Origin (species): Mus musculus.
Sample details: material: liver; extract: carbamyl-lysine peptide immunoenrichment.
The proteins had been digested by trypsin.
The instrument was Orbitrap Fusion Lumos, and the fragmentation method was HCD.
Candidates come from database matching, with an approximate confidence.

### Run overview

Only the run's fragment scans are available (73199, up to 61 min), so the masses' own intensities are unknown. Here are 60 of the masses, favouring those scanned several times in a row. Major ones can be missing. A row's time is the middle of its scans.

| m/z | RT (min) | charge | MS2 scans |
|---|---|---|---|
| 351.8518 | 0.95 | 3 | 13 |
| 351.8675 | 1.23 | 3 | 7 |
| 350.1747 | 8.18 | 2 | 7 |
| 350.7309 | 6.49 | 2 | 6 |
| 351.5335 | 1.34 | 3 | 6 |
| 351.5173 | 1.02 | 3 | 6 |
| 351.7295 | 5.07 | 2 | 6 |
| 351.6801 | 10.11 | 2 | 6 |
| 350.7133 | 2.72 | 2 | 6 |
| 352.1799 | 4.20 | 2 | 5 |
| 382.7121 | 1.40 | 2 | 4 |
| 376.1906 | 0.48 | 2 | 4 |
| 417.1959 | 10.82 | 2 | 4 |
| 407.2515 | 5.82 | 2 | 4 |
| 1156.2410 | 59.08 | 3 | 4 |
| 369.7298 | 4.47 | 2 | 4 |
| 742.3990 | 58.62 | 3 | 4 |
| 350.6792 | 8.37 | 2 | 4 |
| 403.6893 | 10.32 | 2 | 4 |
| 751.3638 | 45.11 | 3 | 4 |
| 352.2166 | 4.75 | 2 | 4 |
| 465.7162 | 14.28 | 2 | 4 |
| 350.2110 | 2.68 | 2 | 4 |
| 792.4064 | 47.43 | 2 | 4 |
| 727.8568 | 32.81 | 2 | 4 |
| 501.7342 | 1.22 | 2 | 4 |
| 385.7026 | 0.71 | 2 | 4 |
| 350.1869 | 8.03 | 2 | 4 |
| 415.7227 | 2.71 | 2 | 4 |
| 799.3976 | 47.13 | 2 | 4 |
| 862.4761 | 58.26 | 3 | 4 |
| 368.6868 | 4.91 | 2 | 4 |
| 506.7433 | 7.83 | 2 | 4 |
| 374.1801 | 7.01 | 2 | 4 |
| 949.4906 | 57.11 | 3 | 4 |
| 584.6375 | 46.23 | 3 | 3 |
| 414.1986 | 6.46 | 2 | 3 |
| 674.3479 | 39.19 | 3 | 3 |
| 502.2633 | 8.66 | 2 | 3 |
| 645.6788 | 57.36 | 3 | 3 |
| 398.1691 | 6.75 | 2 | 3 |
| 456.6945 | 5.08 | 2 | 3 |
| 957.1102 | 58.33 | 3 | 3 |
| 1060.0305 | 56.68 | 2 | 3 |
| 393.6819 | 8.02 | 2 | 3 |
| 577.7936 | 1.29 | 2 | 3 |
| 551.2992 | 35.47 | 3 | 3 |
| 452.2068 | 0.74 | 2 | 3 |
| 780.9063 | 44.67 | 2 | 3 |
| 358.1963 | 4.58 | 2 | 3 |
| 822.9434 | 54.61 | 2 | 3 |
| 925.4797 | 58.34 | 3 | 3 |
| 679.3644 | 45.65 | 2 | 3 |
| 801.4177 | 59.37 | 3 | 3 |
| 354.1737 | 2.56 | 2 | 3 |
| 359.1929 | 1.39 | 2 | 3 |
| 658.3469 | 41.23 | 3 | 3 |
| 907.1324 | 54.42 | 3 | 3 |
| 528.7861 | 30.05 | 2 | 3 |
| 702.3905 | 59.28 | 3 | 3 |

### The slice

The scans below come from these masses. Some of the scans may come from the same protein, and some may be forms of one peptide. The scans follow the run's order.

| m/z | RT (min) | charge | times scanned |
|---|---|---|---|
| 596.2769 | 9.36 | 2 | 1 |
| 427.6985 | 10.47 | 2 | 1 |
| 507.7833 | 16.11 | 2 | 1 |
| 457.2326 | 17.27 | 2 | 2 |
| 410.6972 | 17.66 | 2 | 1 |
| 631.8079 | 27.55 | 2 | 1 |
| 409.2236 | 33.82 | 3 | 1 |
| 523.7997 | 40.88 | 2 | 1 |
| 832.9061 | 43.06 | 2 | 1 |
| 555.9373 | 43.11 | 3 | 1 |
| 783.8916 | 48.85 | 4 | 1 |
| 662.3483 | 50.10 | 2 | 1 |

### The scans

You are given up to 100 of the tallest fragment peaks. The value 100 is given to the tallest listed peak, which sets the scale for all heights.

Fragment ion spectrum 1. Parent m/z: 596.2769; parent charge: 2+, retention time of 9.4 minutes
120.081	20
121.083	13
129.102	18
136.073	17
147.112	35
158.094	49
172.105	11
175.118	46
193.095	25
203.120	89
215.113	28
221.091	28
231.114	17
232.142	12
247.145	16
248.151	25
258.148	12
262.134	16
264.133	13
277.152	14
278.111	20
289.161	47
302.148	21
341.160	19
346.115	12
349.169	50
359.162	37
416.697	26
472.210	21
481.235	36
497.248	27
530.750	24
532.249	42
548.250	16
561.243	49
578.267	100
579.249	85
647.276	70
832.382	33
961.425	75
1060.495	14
Matched peaks: 175.118 y1 +R, 232.142 y2 +G, 289.161 y3 +G, 532.249 y5 +QD, 647.276 y6 +D, 832.382 y7 +K[+57.0215], 416.697 y7++, 961.425 y8 +E, 1060.495 y9 +V, 530.750 y9++, 231.114 b2 +MV, 158.094 y1-NH3, 215.113 y2-NH3, 472.210 y8-H2O++, 203.120 a2
Proposed sequence: MVEK[+57.0215]DQDGGR
Probability correct: 75%
Next best: other (25%)
From: Small ribosomal subunit protein eS19 (Rps19, Q9CZX8), if the peptide is right

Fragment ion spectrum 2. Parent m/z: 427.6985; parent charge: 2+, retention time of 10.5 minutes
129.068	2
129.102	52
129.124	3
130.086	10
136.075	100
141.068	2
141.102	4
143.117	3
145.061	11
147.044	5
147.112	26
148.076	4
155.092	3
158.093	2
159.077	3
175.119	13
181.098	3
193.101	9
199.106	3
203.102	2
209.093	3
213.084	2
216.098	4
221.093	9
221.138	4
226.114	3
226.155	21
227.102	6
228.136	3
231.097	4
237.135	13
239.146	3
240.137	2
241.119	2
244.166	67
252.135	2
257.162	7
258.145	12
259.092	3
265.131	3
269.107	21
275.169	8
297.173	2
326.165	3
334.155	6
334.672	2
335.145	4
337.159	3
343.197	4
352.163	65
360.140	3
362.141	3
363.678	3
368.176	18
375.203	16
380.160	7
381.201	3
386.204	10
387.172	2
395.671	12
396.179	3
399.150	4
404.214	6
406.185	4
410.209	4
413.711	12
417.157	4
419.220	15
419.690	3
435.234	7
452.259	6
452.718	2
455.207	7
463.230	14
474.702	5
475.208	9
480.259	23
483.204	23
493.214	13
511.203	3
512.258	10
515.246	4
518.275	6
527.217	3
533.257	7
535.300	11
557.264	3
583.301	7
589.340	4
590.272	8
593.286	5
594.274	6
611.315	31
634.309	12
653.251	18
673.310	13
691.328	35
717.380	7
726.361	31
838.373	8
Matched peaks: 147.112 y1 +K, 275.169 y2 +Q, 404.214 y3 +E, 533.257 y4 +E, 634.309 y5 +T, 691.328 y6 +G, 221.093 b2 +YG, 129.102 y1-H2O, 130.086 y1-NH3, 257.162 y2-H2O, 258.145 y2-NH3, 386.204 y3-H2O, 515.246 y4-H2O, 673.310 y6-H2O, 337.159 y6-H2O++, 360.140 int TEE, 136.075 Imm-Y
Proposed sequence: YGTEEQK
Probability correct: 99%
From: Acyl-CoA dehydrogenase family member 10 (Acad10, Q8K370)

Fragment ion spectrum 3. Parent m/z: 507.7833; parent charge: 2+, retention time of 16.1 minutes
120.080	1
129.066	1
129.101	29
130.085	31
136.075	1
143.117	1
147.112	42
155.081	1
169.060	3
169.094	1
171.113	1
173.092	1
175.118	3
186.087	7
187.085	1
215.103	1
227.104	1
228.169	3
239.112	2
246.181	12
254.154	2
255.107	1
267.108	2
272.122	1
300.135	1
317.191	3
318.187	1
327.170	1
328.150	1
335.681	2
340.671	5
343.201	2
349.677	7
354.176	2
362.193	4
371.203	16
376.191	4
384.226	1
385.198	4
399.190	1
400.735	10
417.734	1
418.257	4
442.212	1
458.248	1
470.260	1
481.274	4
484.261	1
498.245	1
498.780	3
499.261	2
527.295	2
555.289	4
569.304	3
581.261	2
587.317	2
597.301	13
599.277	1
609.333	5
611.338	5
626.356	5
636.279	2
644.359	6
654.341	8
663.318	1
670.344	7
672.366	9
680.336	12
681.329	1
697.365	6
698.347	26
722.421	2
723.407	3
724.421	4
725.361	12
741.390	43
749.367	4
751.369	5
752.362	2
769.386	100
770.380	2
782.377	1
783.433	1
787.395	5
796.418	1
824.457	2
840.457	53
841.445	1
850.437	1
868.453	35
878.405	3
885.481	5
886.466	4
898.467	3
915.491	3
Matched peaks: 147.112 y1 +K, 246.181 y2 +V, 644.359 y6, 400.735 y7++ +R, 915.491 y8 +D, 458.248 y8++, 215.103 b2 +VD, 371.203 b3 +R, 597.301 b5 +PE, 698.347 b6 +T, 349.677 b6++, 769.386 b7 +A, 385.198 b7++, 868.453 b8 +V, 129.101 y1-H2O, 130.085 y1-NH3, 228.169 y2-H2O, 626.356 y6-H2O, 783.433 y7-NH3, 898.467 y8-NH3, 354.176 b3-NH3, 680.336 b6-H2O, 681.329 b6-NH3, 340.671 b6-H2O++, 751.369 b7-H2O, 752.362 b7-NH3, 376.191 b7-H2O++, 850.437 b8-H2O, 569.304 a5, 741.390 a7, 840.457 a8, 498.780 precursor-H2O++, 143.117 int AV-CO, 155.081 int TA-H2O, 171.113 int AV, 173.092 int TA, 227.104 int PE, 328.150 int PET, 399.190 int PETA
Proposed sequence: VDRPETAVK
Probability correct: 99%
From: Acyl-CoA dehydrogenase family member 10 (Acad10, Q8K370)

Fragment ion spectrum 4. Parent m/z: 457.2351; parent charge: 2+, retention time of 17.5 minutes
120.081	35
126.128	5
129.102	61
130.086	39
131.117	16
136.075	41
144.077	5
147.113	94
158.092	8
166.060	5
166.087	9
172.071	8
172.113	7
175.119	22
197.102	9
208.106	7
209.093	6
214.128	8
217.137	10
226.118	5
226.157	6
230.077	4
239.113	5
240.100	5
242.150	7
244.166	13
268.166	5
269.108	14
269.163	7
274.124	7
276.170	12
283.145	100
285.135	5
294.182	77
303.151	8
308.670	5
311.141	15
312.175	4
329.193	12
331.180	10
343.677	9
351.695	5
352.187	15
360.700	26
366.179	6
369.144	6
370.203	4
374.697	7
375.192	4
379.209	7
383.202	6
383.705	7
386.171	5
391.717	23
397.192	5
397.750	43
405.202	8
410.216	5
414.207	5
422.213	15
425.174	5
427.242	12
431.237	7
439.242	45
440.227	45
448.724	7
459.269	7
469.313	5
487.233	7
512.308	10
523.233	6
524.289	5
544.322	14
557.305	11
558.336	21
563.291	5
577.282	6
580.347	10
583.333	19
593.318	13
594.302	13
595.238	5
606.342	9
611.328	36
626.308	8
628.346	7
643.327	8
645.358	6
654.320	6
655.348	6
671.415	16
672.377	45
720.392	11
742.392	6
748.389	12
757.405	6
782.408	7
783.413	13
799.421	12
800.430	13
Matched peaks: 166.087 y1 +F, 303.151 y2 +H, 487.233 y4 +PS, 643.327 y5 +R, 742.392 y6 +V, 799.421 y7 +G, 172.071 b2 +NG, 427.242 b4 +VR, 214.128 b4++, 524.289 b5 +P, 611.328 b6 +S, 748.389 b7 +H, 374.697 b7++, 285.135 y2-H2O, 626.308 y5-NH3, 782.408 y7-NH3, 410.216 b4-NH3, 593.318 b6-H2O, 594.302 b6-NH3, 366.179 b7-NH3++, 144.077 a2, 583.333 a6, 720.392 a7, 448.724 precursor-NH3++, 120.081 Imm-F
Proposed sequence: NGVRPSHF
Probability correct: 99%
From: Small ribosomal subunit protein eS19 (Rps19, Q9CZX8)

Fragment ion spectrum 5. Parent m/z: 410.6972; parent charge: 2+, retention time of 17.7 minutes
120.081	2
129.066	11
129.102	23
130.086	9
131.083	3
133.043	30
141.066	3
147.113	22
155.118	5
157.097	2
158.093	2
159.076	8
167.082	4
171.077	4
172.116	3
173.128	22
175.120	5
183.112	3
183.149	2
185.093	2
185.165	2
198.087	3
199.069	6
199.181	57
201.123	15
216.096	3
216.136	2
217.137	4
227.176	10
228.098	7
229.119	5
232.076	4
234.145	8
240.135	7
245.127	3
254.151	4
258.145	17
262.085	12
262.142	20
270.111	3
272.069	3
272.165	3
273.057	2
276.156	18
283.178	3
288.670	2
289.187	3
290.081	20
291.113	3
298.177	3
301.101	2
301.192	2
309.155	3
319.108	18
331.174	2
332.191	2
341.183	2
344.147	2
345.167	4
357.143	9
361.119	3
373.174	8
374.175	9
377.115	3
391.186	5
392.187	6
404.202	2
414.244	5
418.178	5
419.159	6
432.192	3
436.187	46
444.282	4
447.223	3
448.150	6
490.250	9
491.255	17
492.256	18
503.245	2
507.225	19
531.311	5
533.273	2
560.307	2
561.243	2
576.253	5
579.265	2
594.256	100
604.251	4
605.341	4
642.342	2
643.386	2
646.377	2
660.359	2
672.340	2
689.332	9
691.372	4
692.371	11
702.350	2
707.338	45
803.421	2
Matched peaks: 147.113 y1 +K, 234.145 y2 +S, 444.282 y4 +PL, 531.311 y5 +S, 660.359 y6 +E, 290.081 b2 +C[+57.0215]E, 377.115 b3 +S, 129.102 y1-H2O, 130.086 y1-NH3, 216.136 y2-H2O, 642.342 y6-H2O, 272.069 b2-H2O, 133.043 a1, 262.085 a2
Proposed sequence: C[+57.0215]ESPLSK
Probability correct: 50%
Next best: C[+57.0215]ELPSSK (35%)
From: X-ray repair cross-complementing protein 5 (Xrcc5, P27641), if the peptide is right

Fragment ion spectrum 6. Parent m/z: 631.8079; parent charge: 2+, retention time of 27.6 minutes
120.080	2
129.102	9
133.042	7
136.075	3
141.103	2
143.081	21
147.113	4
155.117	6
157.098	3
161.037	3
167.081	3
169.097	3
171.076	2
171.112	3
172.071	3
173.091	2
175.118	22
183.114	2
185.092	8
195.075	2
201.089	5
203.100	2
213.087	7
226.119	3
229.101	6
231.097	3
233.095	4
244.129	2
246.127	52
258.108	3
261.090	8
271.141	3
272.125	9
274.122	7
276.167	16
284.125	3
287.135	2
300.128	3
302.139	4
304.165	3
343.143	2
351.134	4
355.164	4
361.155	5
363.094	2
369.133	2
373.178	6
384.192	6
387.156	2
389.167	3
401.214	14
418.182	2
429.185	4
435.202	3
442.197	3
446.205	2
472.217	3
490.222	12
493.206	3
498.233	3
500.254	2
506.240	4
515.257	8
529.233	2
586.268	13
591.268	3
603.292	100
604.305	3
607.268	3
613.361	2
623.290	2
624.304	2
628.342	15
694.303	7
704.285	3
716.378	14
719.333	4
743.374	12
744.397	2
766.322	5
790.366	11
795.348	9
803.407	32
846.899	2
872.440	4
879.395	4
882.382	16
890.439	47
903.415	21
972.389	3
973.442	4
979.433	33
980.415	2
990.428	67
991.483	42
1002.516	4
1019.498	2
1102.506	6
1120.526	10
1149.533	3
Matched peaks: 175.118 y1 +R, 304.165 y2 +E, 435.202 y3 +M, 506.240 y4 +A, 603.292 y5 +P, 716.378 y6 +I, 803.407 y7 +S, 890.439 y8 +S, 991.483 y9 +T, 1120.526 y10 +E, 143.081 b2 +AA, 272.125 b3 +E, 373.178 b4 +T, 287.135 y2-NH3, 418.182 y3-NH3, 586.268 y5-NH3, 872.440 y8-H2O, 1102.506 y10-H2O, 355.164 b4-H2O, 442.197 b5-H2O, 529.233 b6-H2O, 244.129 a3, 623.290 precursor-NH3++, 141.103 int PA-CO, 169.097 int PA, 173.091 int AE-CO, 201.089 int AE, 213.087 int ET-H2O, 231.097 int ET, 233.095 int ME-CO, 261.090 int ME, 389.167 int AETS
Proposed sequence: AAETSSIPAMER
Probability correct: 99%
From: Acyl-CoA dehydrogenase family member 10 (Acad10, Q8K370)
Probable co-eluting peptide: C[+57.0215]LSC[+57.0215]DLNPER, 2+, precursor 632.28. Ions: 274.122 b2, 361.155 b3, 401.214 y3, 515.257 y4, 628.342 y5, 743.374 y6, 990.428 y8

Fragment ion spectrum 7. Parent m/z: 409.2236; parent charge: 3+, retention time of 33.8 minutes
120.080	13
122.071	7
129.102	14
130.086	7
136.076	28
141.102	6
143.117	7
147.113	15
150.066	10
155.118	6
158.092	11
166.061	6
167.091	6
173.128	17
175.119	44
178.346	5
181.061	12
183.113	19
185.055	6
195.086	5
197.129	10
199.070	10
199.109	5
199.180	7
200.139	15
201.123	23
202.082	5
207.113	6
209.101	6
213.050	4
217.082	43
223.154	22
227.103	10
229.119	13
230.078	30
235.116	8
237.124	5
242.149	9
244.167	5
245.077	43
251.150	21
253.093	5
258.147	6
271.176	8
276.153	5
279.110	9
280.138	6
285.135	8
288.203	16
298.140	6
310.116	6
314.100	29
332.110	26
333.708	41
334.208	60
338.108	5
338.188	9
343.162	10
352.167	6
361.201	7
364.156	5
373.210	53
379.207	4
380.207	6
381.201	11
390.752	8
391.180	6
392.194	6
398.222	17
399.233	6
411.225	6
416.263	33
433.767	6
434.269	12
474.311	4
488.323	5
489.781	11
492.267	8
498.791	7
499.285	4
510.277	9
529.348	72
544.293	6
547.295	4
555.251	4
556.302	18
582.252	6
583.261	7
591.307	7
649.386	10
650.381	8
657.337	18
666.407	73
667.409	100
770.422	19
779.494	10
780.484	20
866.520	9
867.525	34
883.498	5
Matched peaks: 147.113 y1 +K, 276.153 y2 +E, 373.210 y3 +P, 510.277 y4 +H, 657.337 y5 +F, 770.422 y6 +I, 883.498 y7 +L, 499.285 y8++ +N, 229.119 b2 +LD, 343.162 b3 +N, 129.102 y1-H2O, 130.086 y1-NH3, 258.147 y2-H2O, 201.123 a2, 120.080 Imm-F
Proposed sequence: LDNLIFHPEK
Probability correct: 90%
From: Acyl-CoA dehydrogenase family member 10 (Acad10, Q8K370)

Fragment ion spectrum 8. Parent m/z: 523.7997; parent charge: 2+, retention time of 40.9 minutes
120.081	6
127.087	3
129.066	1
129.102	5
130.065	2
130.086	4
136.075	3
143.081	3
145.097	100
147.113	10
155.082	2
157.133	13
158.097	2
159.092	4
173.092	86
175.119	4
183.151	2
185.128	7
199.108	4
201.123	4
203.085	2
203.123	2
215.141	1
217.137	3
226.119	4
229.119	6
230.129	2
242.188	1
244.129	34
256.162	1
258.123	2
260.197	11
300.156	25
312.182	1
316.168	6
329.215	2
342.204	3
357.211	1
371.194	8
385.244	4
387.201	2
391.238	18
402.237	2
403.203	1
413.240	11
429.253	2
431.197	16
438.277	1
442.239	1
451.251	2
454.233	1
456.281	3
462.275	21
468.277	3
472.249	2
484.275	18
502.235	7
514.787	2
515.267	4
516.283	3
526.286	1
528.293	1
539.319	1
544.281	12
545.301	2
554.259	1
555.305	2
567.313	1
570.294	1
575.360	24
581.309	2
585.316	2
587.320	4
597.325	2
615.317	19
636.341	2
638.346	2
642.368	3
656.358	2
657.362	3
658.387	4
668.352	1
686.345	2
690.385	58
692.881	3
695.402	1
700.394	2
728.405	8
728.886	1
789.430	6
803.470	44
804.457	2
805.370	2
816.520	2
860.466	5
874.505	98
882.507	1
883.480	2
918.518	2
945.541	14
Matched peaks: 147.113 y1 +K, 260.197 y2 +I, 391.238 y3 +M, 462.275 y4 +A, 575.360 y5 +I, 690.385 y6 +D, 803.470 y7 +L, 402.237 y7++, 874.505 y8 +A, 945.541 y9 +A, 173.092 b2 +TA, 244.129 b3 +A, 357.211 b4 +L, 656.358 b7 +DIA, 129.102 y1-H2O, 130.086 y1-NH3, 242.188 y2-H2O, 155.082 b2-H2O, 226.119 b3-H2O, 454.233 b5-H2O, 567.313 b6-H2O, 638.346 b7-H2O, 145.097 a2, 329.215 a4, 514.787 precursor-H2O++, 143.081 int AA, 157.133 int AL-CO, 185.128 int AL, 201.123 int LD-CO, 203.085 int AM, 229.119 int LD, 300.156 int ALD, 316.168 int IAM, 342.204 int LDI, 371.194 int AALD, 413.240 int ALDI, 429.253 int IAMI, 431.197 int DIAM
Proposed sequence: TAALDIAMIK
Probability correct: 99%
From: Acyl-CoA dehydrogenase family member 10 (Acad10, Q8K370)

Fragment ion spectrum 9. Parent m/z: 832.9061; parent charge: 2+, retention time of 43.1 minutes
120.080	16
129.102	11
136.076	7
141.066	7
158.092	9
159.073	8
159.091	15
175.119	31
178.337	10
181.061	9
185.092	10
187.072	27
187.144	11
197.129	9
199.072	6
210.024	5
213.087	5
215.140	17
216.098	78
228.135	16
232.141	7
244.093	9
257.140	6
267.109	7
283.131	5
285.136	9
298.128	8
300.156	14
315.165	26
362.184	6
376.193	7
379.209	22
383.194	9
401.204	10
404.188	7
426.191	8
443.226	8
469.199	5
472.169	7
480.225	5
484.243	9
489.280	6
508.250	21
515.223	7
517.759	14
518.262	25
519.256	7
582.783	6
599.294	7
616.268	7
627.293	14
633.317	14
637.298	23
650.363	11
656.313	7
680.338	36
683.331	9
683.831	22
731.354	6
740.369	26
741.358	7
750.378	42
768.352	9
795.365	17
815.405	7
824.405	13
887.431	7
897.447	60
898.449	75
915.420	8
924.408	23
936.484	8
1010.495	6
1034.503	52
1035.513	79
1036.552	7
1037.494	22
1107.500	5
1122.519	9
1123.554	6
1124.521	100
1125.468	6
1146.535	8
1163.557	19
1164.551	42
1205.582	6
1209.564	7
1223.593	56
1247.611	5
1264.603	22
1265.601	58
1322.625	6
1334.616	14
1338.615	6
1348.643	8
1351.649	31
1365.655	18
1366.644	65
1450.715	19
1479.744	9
Matched peaks: 175.119 y1 +R, 232.141 y2 +G, 379.209 y3 +F, 508.250 y4 +E, 637.298 y5 +E, 750.378 y6 +L, 897.447 y7 +F, 1034.503 y8 +H, 517.759 y8++, 1163.557 y9 +E, 1264.603 y10 +T, 1365.655 y11 +T, 683.331 y11++, 187.072 b2 +GE, 300.156 b3 +I, 401.204 b4 +T, 768.352 b7 +TEH, 915.420 b8 +F, 158.092 y1-NH3, 362.184 y3-NH3, 1146.535 y9-NH3, 1348.643 y11-NH3, 731.354 y12-NH3++, 383.194 b4-H2O, 484.243 b5-H2O, 1010.495 b9-H2O, 887.431 a8, 515.223 int TEHF, 120.080 Imm-F
Proposed sequence: GEITTEHFLEEFGR
Probability correct: 90%
From: Acyl-CoA dehydrogenase family member 10 (Acad10, Q8K370)

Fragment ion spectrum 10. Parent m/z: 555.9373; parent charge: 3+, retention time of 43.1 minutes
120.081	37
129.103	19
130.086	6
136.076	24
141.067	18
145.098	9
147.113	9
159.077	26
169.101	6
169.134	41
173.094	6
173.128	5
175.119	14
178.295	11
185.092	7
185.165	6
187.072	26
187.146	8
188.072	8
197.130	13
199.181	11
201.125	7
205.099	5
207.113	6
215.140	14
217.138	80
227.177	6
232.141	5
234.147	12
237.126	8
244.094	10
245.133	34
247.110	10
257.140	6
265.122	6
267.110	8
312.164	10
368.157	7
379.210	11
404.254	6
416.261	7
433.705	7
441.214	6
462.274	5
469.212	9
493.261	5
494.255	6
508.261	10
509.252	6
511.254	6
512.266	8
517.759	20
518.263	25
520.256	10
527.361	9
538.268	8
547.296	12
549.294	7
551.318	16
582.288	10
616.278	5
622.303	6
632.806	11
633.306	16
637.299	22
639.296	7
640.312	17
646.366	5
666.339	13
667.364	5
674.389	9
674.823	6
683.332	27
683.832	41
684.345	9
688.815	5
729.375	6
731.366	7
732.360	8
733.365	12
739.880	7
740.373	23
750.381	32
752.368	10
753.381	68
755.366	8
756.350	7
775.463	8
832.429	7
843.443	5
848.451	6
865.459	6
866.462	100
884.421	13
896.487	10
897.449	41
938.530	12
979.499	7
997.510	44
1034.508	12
Matched peaks: 175.119 y1 +R, 232.141 y2 +G, 379.210 y3 +F, 508.261 y4 +E, 637.299 y5 +E, 750.381 y6 +L, 897.449 y7 +F, 1034.508 y8 +H, 517.759 y8++, 582.288 y9++ +E, 632.806 y10++ +T, 683.332 y11++ +T, 739.880 y12++ +I, 187.072 b2 +GE, 732.360 y6-H2O, 733.365 y6-NH3, 509.252 y8-NH3++, 674.823 y11-NH3++, 731.366 y12-NH3++, 159.077 a2, 368.157 int TEH, 120.081 Imm-F, 518.263 y8++ isotope, 633.306 y10++ isotope, 683.832 y11++ isotope
Proposed sequence: GEITTEHFLEEFGR isolated at M+1
Probability correct: 99%
From: Acyl-CoA dehydrogenase family member 10 (Acad10, Q8K370)

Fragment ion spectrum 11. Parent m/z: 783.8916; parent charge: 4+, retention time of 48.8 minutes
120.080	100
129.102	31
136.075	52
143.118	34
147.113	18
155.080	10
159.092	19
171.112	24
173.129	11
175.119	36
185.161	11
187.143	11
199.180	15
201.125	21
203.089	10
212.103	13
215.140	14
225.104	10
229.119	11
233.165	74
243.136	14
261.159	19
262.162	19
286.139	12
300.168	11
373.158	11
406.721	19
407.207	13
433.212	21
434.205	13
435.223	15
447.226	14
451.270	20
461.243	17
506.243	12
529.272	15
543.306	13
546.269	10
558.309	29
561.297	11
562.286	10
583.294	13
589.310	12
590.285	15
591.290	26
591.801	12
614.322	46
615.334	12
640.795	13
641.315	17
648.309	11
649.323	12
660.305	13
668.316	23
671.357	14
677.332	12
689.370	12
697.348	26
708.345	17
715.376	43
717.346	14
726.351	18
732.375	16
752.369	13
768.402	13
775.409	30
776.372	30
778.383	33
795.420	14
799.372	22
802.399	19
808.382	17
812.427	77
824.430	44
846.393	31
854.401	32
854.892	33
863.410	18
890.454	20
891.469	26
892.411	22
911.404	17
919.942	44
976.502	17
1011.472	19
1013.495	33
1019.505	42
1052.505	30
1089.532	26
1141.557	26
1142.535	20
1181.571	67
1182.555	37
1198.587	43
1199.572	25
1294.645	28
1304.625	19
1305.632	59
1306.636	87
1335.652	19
Matched peaks: 175.119 y1 +R, 451.270 y3 +YI, 614.322 y4 +Y, 715.376 y5 +T, 812.427 y6 +P, 406.721 y6++, 1013.495 y8 +SN, 1141.557 y9 +Q, 1198.587 y10 +G, 1335.652 y11 +H, 668.316 y11++, 799.372 y13++ +FD, 863.410 y14++ +Q, 919.942 y15++ +L, 976.502 y16++ +L, 171.112 b2 +GL, 824.430 b9, 461.243 b10++ +P, 1052.505 b11 +M, 1181.571 b12 +E, 591.290 b12++, 1294.645 b13 +L, 768.402 b15++ +LQ, 562.286 y9-H2O++, 854.401 y14-H2O++, 854.892 y14-NH3++, 890.454 b17-H2O++, 143.118 a2, 155.080 int GP, 212.103 int NP, 215.140 int EL-CO, 243.136 int EL, 120.080 Imm-F, 136.075 Imm-Y
Proposed sequence: GLLGTHSTGPMELLQFDHGQSNPTYYIR
Probability correct: 90%
From: Acyl-CoA dehydrogenase family member 10 (Acad10, Q8K370)

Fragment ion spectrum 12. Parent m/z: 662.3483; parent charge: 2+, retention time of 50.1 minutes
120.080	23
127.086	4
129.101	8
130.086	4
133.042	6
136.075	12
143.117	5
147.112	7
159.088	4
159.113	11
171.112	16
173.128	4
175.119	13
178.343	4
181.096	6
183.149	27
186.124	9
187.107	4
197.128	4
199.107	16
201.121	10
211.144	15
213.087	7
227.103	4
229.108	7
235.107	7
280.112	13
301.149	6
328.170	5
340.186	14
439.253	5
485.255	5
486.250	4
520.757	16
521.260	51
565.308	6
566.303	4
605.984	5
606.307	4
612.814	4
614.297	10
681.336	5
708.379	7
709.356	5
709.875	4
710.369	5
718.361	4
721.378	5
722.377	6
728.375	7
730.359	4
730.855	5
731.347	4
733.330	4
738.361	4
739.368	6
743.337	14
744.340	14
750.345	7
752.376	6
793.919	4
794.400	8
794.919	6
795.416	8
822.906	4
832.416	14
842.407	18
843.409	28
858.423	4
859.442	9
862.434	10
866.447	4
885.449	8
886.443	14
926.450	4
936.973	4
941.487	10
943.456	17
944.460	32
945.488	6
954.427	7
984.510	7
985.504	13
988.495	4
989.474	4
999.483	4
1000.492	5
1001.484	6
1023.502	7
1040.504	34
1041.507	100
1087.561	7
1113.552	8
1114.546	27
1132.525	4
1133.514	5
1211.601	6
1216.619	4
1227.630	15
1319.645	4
Matched peaks: 175.119 y1 +R, 485.255 y3 +YF, 614.297 y4 +E, 743.337 y5 +E, 842.407 y6 +V, 943.456 y7 +T, 1040.504 y8 +P, 520.757 y8++, 171.112 b2 +LG, 984.510 b9-H2O, 143.117 a2, 120.080 Imm-F, 136.075 Imm-Y
Proposed sequence: LGIPTVEEYFR
Probability correct: 99%
From: Acyl-CoA dehydrogenase family member 10 (Acad10, Q8K370)

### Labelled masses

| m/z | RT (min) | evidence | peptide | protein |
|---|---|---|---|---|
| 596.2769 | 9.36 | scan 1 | MVEK[+57.0215]DQDGGR (uncertain) | Rps19, if the peptide is right |
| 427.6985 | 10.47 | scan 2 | YGTEEQK | Acad10 |
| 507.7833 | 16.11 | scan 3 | VDRPETAVK | Acad10 |
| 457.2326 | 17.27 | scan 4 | NGVRPSHF | Rps19 |
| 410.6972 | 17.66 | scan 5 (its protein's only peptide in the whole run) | C[+57.0215]ESPLSK (uncertain) | Xrcc5, if the peptide is right (rests on one peptide) |
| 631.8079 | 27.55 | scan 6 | AAETSSIPAMER | Acad10 |
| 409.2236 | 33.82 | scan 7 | LDNLIFHPEK | Acad10 |
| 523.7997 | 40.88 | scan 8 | TAALDIAMIK | Acad10 |
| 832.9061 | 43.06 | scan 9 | GEITTEHFLEEFGR | Acad10 |
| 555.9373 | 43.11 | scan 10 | GEITTEHFLEEFGR isolated at M+1 | Acad10 |
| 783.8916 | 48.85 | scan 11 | GLLGTHSTGPMELLQFDHGQSNPTYYIR | Acad10 |
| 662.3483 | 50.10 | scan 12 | LGIPTVEEYFR | Acad10 |

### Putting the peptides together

- Scans 2, 3, 6, 7, 8, 9, 10, 11 and 12: 8 peptides of Acyl-CoA dehydrogenase family member 10 (Acad10, Q8K370). These scans cover residues 94-107, 231-239, 276-303, 431-442, 466-475, 523-533, 770-776 and 988-997 of its 1069 residues.